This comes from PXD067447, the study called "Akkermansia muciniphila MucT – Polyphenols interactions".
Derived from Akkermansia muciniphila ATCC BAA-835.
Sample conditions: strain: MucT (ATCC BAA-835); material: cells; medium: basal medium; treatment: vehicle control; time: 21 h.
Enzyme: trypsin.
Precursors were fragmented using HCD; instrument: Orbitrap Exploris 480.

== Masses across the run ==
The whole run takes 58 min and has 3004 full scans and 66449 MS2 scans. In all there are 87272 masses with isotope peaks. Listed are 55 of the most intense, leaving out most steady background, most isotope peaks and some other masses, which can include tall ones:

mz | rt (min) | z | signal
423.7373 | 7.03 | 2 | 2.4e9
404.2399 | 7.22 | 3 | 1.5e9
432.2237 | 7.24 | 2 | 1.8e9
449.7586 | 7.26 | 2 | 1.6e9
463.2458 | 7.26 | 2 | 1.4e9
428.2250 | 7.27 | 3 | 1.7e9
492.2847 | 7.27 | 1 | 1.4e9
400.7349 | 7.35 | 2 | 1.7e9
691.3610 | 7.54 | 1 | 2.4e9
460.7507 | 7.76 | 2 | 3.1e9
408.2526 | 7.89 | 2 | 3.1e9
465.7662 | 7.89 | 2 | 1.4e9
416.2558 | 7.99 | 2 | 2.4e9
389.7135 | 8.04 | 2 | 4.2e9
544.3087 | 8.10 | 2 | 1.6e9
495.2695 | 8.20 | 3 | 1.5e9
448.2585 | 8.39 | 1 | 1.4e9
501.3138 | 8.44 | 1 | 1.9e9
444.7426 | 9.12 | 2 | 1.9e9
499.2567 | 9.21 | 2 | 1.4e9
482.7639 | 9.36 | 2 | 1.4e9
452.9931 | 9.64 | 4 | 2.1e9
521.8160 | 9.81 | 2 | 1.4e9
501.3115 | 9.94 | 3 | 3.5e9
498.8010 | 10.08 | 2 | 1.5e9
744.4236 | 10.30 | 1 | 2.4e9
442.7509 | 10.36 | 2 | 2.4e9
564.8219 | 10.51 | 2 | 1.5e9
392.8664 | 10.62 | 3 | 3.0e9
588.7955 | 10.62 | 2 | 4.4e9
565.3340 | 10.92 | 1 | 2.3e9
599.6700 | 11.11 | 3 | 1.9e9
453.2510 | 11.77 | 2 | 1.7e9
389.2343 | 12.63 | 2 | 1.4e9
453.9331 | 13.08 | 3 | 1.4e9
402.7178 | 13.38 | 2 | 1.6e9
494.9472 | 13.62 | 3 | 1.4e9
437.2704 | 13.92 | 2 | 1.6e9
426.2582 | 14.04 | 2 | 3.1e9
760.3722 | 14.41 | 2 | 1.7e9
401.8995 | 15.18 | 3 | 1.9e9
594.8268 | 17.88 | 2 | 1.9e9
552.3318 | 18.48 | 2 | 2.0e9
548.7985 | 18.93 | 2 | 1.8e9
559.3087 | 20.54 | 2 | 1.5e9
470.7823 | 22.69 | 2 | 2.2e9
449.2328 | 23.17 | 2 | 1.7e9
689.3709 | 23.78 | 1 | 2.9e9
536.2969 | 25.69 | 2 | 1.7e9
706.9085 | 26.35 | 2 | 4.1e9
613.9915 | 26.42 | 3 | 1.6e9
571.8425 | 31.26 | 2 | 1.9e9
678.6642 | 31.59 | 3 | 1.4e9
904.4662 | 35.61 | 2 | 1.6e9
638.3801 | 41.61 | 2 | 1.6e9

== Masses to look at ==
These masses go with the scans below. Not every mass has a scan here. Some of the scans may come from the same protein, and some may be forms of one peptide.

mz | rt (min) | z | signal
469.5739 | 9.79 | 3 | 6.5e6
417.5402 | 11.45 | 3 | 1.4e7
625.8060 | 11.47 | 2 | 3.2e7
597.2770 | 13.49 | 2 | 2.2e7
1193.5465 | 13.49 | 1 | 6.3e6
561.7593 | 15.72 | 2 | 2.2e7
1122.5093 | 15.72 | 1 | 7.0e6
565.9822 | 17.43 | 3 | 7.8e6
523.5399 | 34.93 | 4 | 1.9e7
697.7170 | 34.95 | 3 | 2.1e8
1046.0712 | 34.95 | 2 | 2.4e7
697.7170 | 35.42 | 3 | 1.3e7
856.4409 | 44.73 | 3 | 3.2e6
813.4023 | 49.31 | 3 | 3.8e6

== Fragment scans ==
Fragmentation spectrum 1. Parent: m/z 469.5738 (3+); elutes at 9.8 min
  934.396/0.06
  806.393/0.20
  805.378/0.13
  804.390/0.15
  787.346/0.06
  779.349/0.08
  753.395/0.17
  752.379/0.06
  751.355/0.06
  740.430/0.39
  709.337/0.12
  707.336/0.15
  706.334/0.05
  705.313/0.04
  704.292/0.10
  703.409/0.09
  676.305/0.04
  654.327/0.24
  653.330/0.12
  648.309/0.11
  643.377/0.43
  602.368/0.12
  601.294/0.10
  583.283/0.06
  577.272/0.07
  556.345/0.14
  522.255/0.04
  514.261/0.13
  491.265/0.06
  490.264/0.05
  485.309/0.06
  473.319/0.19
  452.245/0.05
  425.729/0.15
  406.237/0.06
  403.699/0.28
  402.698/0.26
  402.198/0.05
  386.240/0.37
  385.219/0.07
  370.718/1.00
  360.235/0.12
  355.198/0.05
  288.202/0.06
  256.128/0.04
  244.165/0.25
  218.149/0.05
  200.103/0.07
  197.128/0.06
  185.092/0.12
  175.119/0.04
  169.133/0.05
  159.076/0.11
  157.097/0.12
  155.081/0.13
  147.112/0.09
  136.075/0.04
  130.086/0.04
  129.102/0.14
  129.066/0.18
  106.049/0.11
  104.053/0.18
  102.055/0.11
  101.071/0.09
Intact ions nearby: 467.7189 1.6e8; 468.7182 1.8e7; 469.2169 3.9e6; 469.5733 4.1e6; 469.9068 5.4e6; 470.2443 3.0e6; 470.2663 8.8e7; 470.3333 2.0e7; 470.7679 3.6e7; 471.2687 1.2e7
Annotated peaks: 102.055 (immonium E) | 129.102 (y1-H2O) | 130.086 (y1-NH3) | 147.112 (y1) | 360.235 (y3) | 385.219 (b3) | 473.319 (y4) | 514.261 (b4) | 583.283 (b5-H2O) | 601.294 (b5) | 602.368 (y5) | 703.409 (y6) | 787.346 (b7-H2O) | 934.396 (b8)
Interpretation: REVESCTELGRK, probability 0.90
Protein: Adenylate kinase (adk, B2UQN1)
Probable co-eluting peptide: GAAPSAVPAAK [z=2] - 129.066 (b2) | 200.103 (b3) | 218.149 (y2) | 386.240 (y4) | 485.309 (y5) | 556.345 (y6) | 643.377 (y7) | 740.430 (y8)

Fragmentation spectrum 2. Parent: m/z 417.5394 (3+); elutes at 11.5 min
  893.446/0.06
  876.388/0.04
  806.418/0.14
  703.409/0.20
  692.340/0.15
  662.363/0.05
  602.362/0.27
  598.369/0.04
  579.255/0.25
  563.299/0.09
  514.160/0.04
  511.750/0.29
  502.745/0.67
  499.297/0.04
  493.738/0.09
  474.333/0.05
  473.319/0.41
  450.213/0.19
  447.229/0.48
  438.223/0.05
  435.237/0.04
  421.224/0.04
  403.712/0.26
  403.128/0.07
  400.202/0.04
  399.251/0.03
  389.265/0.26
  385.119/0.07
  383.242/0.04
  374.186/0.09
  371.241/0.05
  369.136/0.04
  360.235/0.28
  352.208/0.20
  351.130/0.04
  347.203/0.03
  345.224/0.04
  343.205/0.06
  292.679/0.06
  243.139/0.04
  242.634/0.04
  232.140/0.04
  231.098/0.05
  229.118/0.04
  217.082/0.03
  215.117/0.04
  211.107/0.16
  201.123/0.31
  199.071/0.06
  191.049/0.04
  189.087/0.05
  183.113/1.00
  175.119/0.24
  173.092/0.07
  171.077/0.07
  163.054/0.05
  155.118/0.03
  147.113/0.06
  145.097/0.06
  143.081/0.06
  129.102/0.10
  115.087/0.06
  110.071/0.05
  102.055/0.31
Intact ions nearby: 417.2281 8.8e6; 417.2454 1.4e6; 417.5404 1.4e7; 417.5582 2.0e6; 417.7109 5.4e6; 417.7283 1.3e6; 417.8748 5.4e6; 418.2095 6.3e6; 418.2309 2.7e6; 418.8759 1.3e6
Against scan 1, the neutral mass is about 156.10 Da lighter. Recurring here: scan 1's y1, y3, y4, y5 and y6. Moved by the same mass: scan 1's b3 to 229.118 (b2 here).
Annotated peaks: 102.055 (a1) | 129.102 (y1-H2O) | 147.113 (y1) | 163.054 (int. SC-CO) | 189.087 (int. ES-CO) | 191.049 (int. SC) | 199.071 (int. ES-H2O) | 201.123 (a2) | 211.107 (b2-H2O) | 217.082 (int. ES) | 229.118 (b2) | 231.098 (int. TE) | 292.679 (y5-H2O(2+)) | 343.205 (y3-NH3) | 352.208 (y6(2+)) | 360.235 (y3) | 403.712 (y7(2+)) | 438.223 (y8-H2O(2+)) | 447.229 (y8(2+)) | 473.319 (y4) | 502.745 (y9-H2O(2+)) | 511.750 (y9(2+)) | 602.362 (y5) | 703.409 (y6) | 806.418 (y7) | 893.446 (y8)
Interpretation: EVESCTELGRK, probability 0.99
Protein: Adenylate kinase (adk, B2UQN1)

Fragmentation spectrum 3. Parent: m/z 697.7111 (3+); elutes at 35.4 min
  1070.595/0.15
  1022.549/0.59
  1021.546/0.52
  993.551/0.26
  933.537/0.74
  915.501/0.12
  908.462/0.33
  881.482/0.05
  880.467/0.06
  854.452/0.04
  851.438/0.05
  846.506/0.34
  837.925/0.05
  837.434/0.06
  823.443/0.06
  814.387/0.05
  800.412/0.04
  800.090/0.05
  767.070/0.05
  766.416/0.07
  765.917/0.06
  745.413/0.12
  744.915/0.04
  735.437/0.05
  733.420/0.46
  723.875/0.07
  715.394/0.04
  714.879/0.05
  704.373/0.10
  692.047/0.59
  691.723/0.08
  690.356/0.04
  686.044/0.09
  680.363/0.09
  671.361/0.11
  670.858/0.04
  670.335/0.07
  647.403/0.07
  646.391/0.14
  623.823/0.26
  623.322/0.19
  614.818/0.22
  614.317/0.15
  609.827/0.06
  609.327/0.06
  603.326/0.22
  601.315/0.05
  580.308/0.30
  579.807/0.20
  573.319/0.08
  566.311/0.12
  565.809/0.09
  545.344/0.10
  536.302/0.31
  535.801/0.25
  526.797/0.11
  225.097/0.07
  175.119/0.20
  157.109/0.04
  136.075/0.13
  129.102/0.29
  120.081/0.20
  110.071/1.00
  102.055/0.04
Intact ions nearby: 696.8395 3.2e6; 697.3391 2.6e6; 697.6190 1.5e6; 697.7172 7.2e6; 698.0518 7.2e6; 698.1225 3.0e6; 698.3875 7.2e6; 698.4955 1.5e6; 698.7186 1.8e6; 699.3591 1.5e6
Annotated peaks: 110.071 (immonium H) | 120.081 (immonium F) | 157.109 (y1-H2O) | 175.119 (y1) | 225.097 (int. HS) | 526.797 (y10-H2O(2+)) | 535.801 (y10(2+)) | 536.302 (y10(2+) iso1) | 545.344 (y5) | 579.807 (b10(2+)) | 603.326 (b5) | 614.317 (b11-H2O(2+)) | 614.818 (b11-H2O(2+) iso1) | 623.322 (b11(2+)) | 623.823 (b11(2+) iso1) | 646.391 (y6) | 670.858 (b12-H2O(2+)) | 692.047 (p-NH3(3+)) | 704.373 (b6) | 733.420 (y7) | 744.915 (y14(2+)) | 823.443 (a7) | 846.506 (y8) | 851.438 (b7) | 880.467 (a8) | 908.462 (b8) | 933.537 (y9) | 993.551 (a9) | 1021.546 (b9) | 1022.549 (b9 iso1) | 1070.595 (y10)
Interpretation: RFLADTFGLHSLSTGSLLR, probability 0.90
Protein: Adenylate kinase (adk, B2UQN1)

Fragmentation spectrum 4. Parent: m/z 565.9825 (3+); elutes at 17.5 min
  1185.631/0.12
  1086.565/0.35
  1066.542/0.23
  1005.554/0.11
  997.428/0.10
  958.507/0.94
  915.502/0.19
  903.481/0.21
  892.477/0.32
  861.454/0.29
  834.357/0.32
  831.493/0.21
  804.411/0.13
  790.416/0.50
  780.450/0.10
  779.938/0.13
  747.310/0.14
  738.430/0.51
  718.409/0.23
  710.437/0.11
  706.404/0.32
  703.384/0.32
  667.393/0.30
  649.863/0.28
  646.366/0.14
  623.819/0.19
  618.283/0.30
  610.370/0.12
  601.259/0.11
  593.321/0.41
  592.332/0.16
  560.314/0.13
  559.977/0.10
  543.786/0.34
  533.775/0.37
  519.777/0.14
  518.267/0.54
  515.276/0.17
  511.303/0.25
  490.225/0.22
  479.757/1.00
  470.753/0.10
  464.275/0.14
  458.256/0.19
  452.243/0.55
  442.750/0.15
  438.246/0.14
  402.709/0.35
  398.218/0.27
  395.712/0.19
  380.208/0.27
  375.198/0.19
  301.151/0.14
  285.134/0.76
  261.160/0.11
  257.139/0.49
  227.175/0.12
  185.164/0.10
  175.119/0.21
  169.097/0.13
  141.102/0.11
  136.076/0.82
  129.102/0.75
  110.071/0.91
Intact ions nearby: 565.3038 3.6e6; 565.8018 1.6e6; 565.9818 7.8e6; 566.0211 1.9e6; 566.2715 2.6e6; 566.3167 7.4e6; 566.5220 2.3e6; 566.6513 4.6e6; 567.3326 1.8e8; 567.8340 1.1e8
Annotated peaks: 110.071 (immonium H) | 141.102 (int. AP-CO) | 169.097 (int. AP) | 175.119 (y1) | 227.175 (int. IL) | 257.139 (a2) | 261.160 (int. FI) | 285.134 (b2) | 380.208 (b3-H2O) | 395.712 (y8(2+)) | 398.218 (b3) | 470.753 (y10-H2O(2+)) | 479.757 (y10(2+)) | 511.303 (b4) | 515.276 (y11(2+)) | 518.267 (y5) | 543.786 (y12(2+)) | 559.977 (p-H2O(3+)) | 560.314 (p-H2O(3+) iso1) | 593.321 (y13(2+)) | 610.370 (b5) | 646.366 (y6) | 649.863 (y14(2+)) | 667.393 (b6) | 703.384 (y7) | 706.404 (y15(2+)) | 710.437 (a7) | 738.430 (b7) | 779.938 (y16(2+)) | 790.416 (y8) | 861.454 (y9) | 958.507 (y10) | 1086.565 (y12) | 1185.631 (y13)
Interpretation: HFILVGAPASGKGTQGR, probability 0.99
Protein: Adenylate kinase (adk, B2UQN1)

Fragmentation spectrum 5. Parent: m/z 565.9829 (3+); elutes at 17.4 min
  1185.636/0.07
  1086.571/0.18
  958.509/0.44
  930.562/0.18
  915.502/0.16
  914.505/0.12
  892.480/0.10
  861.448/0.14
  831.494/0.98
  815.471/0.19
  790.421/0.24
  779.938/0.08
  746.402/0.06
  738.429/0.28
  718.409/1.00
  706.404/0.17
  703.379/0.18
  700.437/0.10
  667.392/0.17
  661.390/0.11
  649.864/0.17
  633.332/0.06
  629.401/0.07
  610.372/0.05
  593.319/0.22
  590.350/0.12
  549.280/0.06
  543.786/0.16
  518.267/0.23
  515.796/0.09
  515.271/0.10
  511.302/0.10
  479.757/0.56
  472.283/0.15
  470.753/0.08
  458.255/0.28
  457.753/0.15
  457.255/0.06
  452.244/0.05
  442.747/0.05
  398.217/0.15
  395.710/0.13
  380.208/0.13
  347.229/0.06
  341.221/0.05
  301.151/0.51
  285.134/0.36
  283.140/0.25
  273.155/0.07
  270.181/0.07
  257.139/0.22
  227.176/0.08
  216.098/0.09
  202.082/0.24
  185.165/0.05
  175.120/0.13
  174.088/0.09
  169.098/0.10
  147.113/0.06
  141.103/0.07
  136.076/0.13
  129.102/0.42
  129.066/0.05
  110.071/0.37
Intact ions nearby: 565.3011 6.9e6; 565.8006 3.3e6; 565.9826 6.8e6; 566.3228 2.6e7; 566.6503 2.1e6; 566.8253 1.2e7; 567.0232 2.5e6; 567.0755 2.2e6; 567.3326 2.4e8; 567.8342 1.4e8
Same precursor as scan 4 and at about the same time. Recurring here: that scan's y11(2+), y12, y12(2+), y13, y13(2+), y14(2+), y15(2+) and y16(2+).
Annotated peaks: 110.071 (immonium H) | 129.066 (int. GA) | 141.103 (int. AP-CO) | 169.098 (int. AP) | 175.120 (y1) | 216.098 (int. ASG) | 227.176 (int. IL) | 257.139 (a2) | 270.181 (int. LVG) | 273.155 (int. SGK) | 285.134 (b2) | 380.208 (b3-H2O) | 395.710 (y8(2+)) | 398.217 (b3) | 470.753 (y10-H2O(2+)) | 479.757 (y10(2+)) | 511.302 (b4) | 515.271 (y11(2+)) | 518.267 (y5) | 543.786 (y12(2+)) | 593.319 (y13(2+)) | 610.372 (b5) | 649.864 (y14(2+)) | 667.392 (b6) | 703.379 (y7) | 706.404 (y15(2+)) | 738.429 (b7) | 779.938 (y16(2+)) | 790.421 (y8) | 861.448 (y9) | 958.509 (y10) | 1086.571 (y12) | 1185.636 (y13)
Interpretation: HFILVGAPASGKGTQGR, probability 0.99
Protein: Adenylate kinase (adk, B2UQN1)
Probable co-eluting peptide: NSVIGAGSVVTK [z=2] - 147.113 (y1) | 202.082 (b2) | 301.151 (b3) | 347.229 (y3) | 590.350 (y6) | 661.390 (y7) | 718.409 (y8) | 831.494 (y9) | 930.562 (y10)

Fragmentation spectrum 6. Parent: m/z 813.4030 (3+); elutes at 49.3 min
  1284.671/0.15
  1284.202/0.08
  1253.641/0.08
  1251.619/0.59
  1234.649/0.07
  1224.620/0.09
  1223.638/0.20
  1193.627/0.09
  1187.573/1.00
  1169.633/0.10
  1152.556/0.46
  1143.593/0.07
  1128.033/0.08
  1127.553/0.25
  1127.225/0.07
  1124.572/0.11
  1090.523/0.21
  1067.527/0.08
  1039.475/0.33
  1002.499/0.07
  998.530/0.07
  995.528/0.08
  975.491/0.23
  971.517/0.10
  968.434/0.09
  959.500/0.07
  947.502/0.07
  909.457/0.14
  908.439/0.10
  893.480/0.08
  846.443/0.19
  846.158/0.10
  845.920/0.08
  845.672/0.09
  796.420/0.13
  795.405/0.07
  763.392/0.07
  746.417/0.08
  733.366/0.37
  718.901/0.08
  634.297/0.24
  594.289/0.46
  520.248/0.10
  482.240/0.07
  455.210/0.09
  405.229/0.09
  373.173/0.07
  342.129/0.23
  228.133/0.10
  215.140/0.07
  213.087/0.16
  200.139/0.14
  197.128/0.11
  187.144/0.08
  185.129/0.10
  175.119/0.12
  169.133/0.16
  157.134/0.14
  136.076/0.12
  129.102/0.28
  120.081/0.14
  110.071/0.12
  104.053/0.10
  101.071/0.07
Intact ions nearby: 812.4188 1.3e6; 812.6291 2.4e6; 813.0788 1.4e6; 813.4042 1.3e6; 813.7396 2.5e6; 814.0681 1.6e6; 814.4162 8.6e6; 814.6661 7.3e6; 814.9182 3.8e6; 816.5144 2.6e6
Annotated peaks: 104.053 (immonium M) | 136.076 (immonium Y) | 157.134 (a2) | 169.133 (int. VP-CO) | 175.119 (y1) | 185.129 (b2) | 197.128 (int. VP) | 213.087 (int. PD) | 342.129 (int. PDE) | 405.229 (y3) | 455.210 (int. PDEI) | 520.248 (y4) | 594.289 (y10(2+)) | 634.297 (y5) | 733.366 (y6) | 846.443 (y7) | 908.439 (b8) | 975.491 (y8) | 1002.499 (y17(2+)) | 1039.475 (b9) | 1090.523 (y9) | 1127.553 (y19(2+)) | 1152.556 (b10) | 1187.573 (y10) | 1251.619 (b11)
Interpretation: ALSYMDRAMLVPDEIVNDMVR, probability 0.99
Protein: Adenylate kinase (adk, B2UQN1)

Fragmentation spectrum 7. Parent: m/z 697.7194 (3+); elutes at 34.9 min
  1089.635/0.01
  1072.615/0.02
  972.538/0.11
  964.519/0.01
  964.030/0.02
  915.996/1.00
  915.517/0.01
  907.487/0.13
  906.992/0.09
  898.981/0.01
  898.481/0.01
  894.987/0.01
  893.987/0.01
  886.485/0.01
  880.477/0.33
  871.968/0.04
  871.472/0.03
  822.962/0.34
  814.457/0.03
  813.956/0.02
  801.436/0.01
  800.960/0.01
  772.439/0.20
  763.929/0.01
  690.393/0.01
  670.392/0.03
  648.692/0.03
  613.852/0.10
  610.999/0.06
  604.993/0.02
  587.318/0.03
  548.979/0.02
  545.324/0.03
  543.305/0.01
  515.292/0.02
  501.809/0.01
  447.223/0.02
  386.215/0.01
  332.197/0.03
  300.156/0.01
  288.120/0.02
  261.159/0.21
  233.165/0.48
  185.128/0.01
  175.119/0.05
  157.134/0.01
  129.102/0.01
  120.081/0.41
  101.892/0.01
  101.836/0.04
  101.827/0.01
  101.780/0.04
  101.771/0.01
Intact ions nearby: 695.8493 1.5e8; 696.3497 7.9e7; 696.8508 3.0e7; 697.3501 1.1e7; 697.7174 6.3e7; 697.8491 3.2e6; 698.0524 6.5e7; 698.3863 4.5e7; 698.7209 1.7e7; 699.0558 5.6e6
Annotated peaks: 120.081 (immonium F) | 157.134 (int. LA-CO) | 175.119 (y1) | 185.128 (int. LA) | 233.165 (a2) | 261.159 (b2) | 288.120 (int. ADT) | 300.156 (int. LAD) | 332.197 (b3) | 447.223 (b4) | 501.809 (y9(2+)) | 545.324 (y10(2+)) | 587.318 (y16(3+)) | 610.999 (y17(3+)) | 613.852 (y11(2+)) | 648.692 (y18(3+)) | 670.392 (y12(2+)) | 690.393 (y13-NH3(2+)) | 763.929 (y14-NH3(2+)) | 772.439 (y14(2+)) | 813.956 (y15-H2O(2+)) | 814.457 (y15-H2O(2+) iso1) | 822.962 (y15(2+)) | 871.472 (y16-H2O(2+)) | 871.968 (y16-H2O(2+) iso1) | 880.477 (y16(2+)) | 906.992 (y17-H2O(2+)) | 907.487 (y17-NH3(2+)) | 915.996 (y17(2+)) | 964.030 (y18-NH3(2+)) | 972.538 (y18(2+)) | 1072.615 (y10-NH3) | 1089.635 (y10)
Interpretation: FLADTFGLHSLSTGSLLRR, probability 0.99
Protein: Adenylate kinase (adk, B2UQN1)

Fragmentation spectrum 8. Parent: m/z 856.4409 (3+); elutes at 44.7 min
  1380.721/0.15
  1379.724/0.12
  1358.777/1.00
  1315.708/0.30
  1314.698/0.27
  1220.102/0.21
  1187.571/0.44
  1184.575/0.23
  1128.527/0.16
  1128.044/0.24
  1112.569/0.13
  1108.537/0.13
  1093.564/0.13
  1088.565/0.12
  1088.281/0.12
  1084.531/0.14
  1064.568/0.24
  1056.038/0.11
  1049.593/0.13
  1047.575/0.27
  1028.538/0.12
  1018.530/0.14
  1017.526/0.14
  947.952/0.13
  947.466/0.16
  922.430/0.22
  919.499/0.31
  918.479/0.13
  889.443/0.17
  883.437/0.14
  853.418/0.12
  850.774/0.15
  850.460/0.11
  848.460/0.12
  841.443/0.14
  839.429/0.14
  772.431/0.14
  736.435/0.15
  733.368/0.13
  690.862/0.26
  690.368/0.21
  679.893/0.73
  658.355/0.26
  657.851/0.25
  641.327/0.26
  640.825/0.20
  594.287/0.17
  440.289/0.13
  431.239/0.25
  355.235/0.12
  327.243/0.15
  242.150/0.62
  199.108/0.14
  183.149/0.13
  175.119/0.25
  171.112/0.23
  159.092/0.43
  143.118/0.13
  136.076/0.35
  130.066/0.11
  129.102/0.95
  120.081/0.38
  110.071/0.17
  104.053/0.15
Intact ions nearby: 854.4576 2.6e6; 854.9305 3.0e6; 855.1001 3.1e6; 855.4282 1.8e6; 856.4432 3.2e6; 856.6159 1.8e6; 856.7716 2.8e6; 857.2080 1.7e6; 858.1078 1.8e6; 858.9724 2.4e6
Annotated peaks: 104.053 (immonium M) | 136.076 (immonium Y) | 175.119 (y1) | 594.287 (y10(2+)) | 640.825 (b11(2+)) | 641.327 (b11(2+) iso1) | 690.368 (b12(2+)) | 733.368 (y6) | 947.466 (b8-H2O) | 1018.530 (b9-H2O) | 1187.571 (y10) | 1379.724 (b12) | 1380.721 (b12 iso1)
Interpretation: KALSYMDRAMLVPDEIVNDMVR via the M+1 peak, probability 0.50
Protein: Adenylate kinase (adk, B2UQN1), if the peptide is right

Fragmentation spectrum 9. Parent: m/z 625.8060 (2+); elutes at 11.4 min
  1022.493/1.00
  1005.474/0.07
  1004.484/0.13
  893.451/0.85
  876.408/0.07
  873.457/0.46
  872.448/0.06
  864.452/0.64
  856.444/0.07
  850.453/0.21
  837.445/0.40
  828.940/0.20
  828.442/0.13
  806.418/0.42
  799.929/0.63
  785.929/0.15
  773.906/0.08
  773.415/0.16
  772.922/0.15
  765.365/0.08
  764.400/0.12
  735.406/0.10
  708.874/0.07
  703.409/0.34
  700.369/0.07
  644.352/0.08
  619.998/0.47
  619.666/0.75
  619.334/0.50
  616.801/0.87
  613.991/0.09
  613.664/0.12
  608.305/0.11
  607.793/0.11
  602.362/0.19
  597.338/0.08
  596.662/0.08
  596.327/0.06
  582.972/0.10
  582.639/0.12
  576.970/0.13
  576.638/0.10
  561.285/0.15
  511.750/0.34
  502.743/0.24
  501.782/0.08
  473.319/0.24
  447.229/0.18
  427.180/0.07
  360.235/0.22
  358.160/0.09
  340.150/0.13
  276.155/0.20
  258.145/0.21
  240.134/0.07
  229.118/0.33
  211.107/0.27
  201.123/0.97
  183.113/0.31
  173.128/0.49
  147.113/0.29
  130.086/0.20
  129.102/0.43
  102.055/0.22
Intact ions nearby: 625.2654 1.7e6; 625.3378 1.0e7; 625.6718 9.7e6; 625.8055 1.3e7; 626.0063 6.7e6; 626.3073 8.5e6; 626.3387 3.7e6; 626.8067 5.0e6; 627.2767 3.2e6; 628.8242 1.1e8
The same neutral mass as scan 2, in a different charge state and at about the same time. The peaks in common include that scan's y3, y4, y5, y6, y7, y8, y8(2+) and y9(2+).
Annotated peaks: 102.055 (a1) | 129.102 (y1-H2O) | 130.086 (y1-NH3) | 147.113 (y1) | 201.123 (a2) | 211.107 (b2-H2O) | 229.118 (b2) | 340.150 (b3-H2O) | 358.160 (b3) | 360.235 (y3) | 427.180 (b4-H2O) | 447.229 (y8(2+)) | 473.319 (y4) | 502.743 (y9-H2O(2+)) | 511.750 (y9(2+)) | 561.285 (y10(2+)) | 602.362 (y5) | 616.801 (p-H2O(2+)) | 703.409 (y6) | 806.418 (y7) | 893.451 (y8) | 1004.484 (y9-H2O) | 1005.474 (y9-NH3) | 1022.493 (y9)
Interpretation: EVESCTELGRK, probability 0.99
Protein: Adenylate kinase (adk, B2UQN1)

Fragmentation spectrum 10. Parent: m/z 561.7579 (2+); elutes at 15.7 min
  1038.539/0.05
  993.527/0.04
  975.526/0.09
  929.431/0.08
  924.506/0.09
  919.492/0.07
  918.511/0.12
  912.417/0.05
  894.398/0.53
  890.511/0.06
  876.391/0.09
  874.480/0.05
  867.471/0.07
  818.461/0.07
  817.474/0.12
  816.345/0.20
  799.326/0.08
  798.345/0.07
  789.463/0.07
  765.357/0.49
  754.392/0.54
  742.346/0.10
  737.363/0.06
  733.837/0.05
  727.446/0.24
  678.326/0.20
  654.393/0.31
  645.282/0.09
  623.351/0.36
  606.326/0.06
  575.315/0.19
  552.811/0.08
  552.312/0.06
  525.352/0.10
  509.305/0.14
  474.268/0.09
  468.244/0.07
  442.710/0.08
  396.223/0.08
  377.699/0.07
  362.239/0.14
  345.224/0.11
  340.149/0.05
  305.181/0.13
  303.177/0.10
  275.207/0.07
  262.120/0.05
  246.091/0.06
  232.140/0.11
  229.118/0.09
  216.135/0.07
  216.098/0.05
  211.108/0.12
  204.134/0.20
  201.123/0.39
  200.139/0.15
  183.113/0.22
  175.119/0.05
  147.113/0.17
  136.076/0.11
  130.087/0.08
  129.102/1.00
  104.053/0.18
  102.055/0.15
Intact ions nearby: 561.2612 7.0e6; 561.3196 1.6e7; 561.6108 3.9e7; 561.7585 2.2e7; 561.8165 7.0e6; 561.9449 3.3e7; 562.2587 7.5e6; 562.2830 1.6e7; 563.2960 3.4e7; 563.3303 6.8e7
Compared with scan 2, this peptide measures about 128.10 Da lighter. The peaks in common include that scan's b2. Shifted by that mass: that scan's y3 to 232.140 (y2 here), y4 to 345.224 (y3 here), y5 to 474.268 (y4 here), y6 to 575.315 (y5 here), y7 to 678.326 (y6 here).
Annotated peaks: 102.055 (a1) | 175.119 (y1) | 201.123 (a2) | 211.108 (b2-H2O) | 229.118 (b2) | 232.140 (y2) | 340.149 (b3-H2O) | 345.224 (y3) | 474.268 (y4) | 575.315 (y5) | 678.326 (y6) | 765.357 (y7) | 876.391 (y8-H2O) | 894.398 (y8)
Interpretation: EVESCTELGR, probability 0.99
Protein: Adenylate kinase (adk, B2UQN1)
Probable co-eluting peptide: RLAAIEYTGK [z=2] - 147.113 (y1) | 204.134 (y2) | 305.181 (y3) | 468.244 (y4) | 525.352 (b5) | 654.393 (b6) | 918.511 (b8) | 975.526 (b9)

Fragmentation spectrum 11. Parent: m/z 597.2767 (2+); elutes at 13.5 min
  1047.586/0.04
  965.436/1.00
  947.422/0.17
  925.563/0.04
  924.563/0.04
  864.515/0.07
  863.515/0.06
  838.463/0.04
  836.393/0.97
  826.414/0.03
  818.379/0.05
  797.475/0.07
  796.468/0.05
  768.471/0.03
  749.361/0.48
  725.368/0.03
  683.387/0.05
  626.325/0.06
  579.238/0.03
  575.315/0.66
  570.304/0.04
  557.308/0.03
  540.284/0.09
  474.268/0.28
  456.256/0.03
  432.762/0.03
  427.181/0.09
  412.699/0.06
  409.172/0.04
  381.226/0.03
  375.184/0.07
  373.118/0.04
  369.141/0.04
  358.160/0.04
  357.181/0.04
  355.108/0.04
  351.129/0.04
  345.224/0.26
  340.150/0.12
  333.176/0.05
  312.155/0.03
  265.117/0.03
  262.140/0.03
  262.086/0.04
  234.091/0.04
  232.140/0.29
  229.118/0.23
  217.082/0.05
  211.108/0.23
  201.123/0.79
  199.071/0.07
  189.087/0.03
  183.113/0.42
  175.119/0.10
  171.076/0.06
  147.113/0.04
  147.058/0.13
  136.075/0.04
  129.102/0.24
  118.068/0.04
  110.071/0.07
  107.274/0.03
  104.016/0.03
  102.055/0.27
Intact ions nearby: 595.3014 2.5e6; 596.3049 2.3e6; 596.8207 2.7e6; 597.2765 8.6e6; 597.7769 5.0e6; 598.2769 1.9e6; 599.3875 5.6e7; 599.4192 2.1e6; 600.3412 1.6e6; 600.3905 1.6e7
Relative to scan 10, this peptide measures about 71.04 Da heavier. Recurring here: that scan's b2, y1, y2, y3, y4 and y5. Shifted by that mass: scan 10's y6 to 749.361, y7 to 836.393, y8 to 965.436.
Annotated peaks: 102.055 (a1) | 175.119 (y1) | 189.087 (int. ES-CO) | 199.071 (int. ES-H2O) | 201.123 (a2) | 211.108 (b2-H2O) | 217.082 (int. ES) | 229.118 (b2) | 232.140 (y2) | 234.091 (int. SC(pam)-CO) | 262.086 (int. SC(pam)) | 340.150 (b3-H2O) | 345.224 (y3) | 358.160 (b3) | 375.184 (y6(2+)) | 427.181 (b4-H2O) | 456.256 (y4-H2O) | 474.268 (y4) | 557.308 (y5-H2O) | 575.315 (y5) | 749.361 (y6) | 818.379 (y7-H2O) | 836.393 (y7) | 947.422 (y8-H2O) | 965.436 (y8)
Interpretation: EVESC(pam)TELGR, probability 0.90
Protein: Adenylate kinase (adk, B2UQN1)

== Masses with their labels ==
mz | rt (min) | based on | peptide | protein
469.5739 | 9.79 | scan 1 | REVESCTELGRK | adk
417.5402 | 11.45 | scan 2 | EVESCTELGRK | adk
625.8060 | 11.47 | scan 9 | EVESCTELGRK | adk
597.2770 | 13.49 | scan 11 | EVESC(pam)TELGR | adk
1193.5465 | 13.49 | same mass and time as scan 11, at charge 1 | EVESC(pam)TELGR | adk
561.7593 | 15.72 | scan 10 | EVESCTELGR | adk
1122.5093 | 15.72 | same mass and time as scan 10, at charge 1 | EVESCTELGR | adk
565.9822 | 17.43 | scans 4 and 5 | HFILVGAPASGKGTQGR | adk
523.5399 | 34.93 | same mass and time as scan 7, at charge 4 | FLADTFGLHSLSTGSLLRR | adk
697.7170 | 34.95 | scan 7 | FLADTFGLHSLSTGSLLRR | adk
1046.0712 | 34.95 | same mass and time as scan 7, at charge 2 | FLADTFGLHSLSTGSLLRR | adk
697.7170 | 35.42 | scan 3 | RFLADTFGLHSLSTGSLLR | adk
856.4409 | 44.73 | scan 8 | KALSYMDRAMLVPDEIVNDMVR via the M+1 peak (only a guess) | adk, if the peptide is right
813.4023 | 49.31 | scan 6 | ALSYMDRAMLVPDEIVNDMVR | adk

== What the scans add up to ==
- Scans 1, 2, 3, 4, 5, 6, 7, 9, 10 and 11: 7 peptides of Adenylate kinase (adk, B2UQN1). These scans cover residues 6-73 of its 216 residues. Scan 8 may belong here too.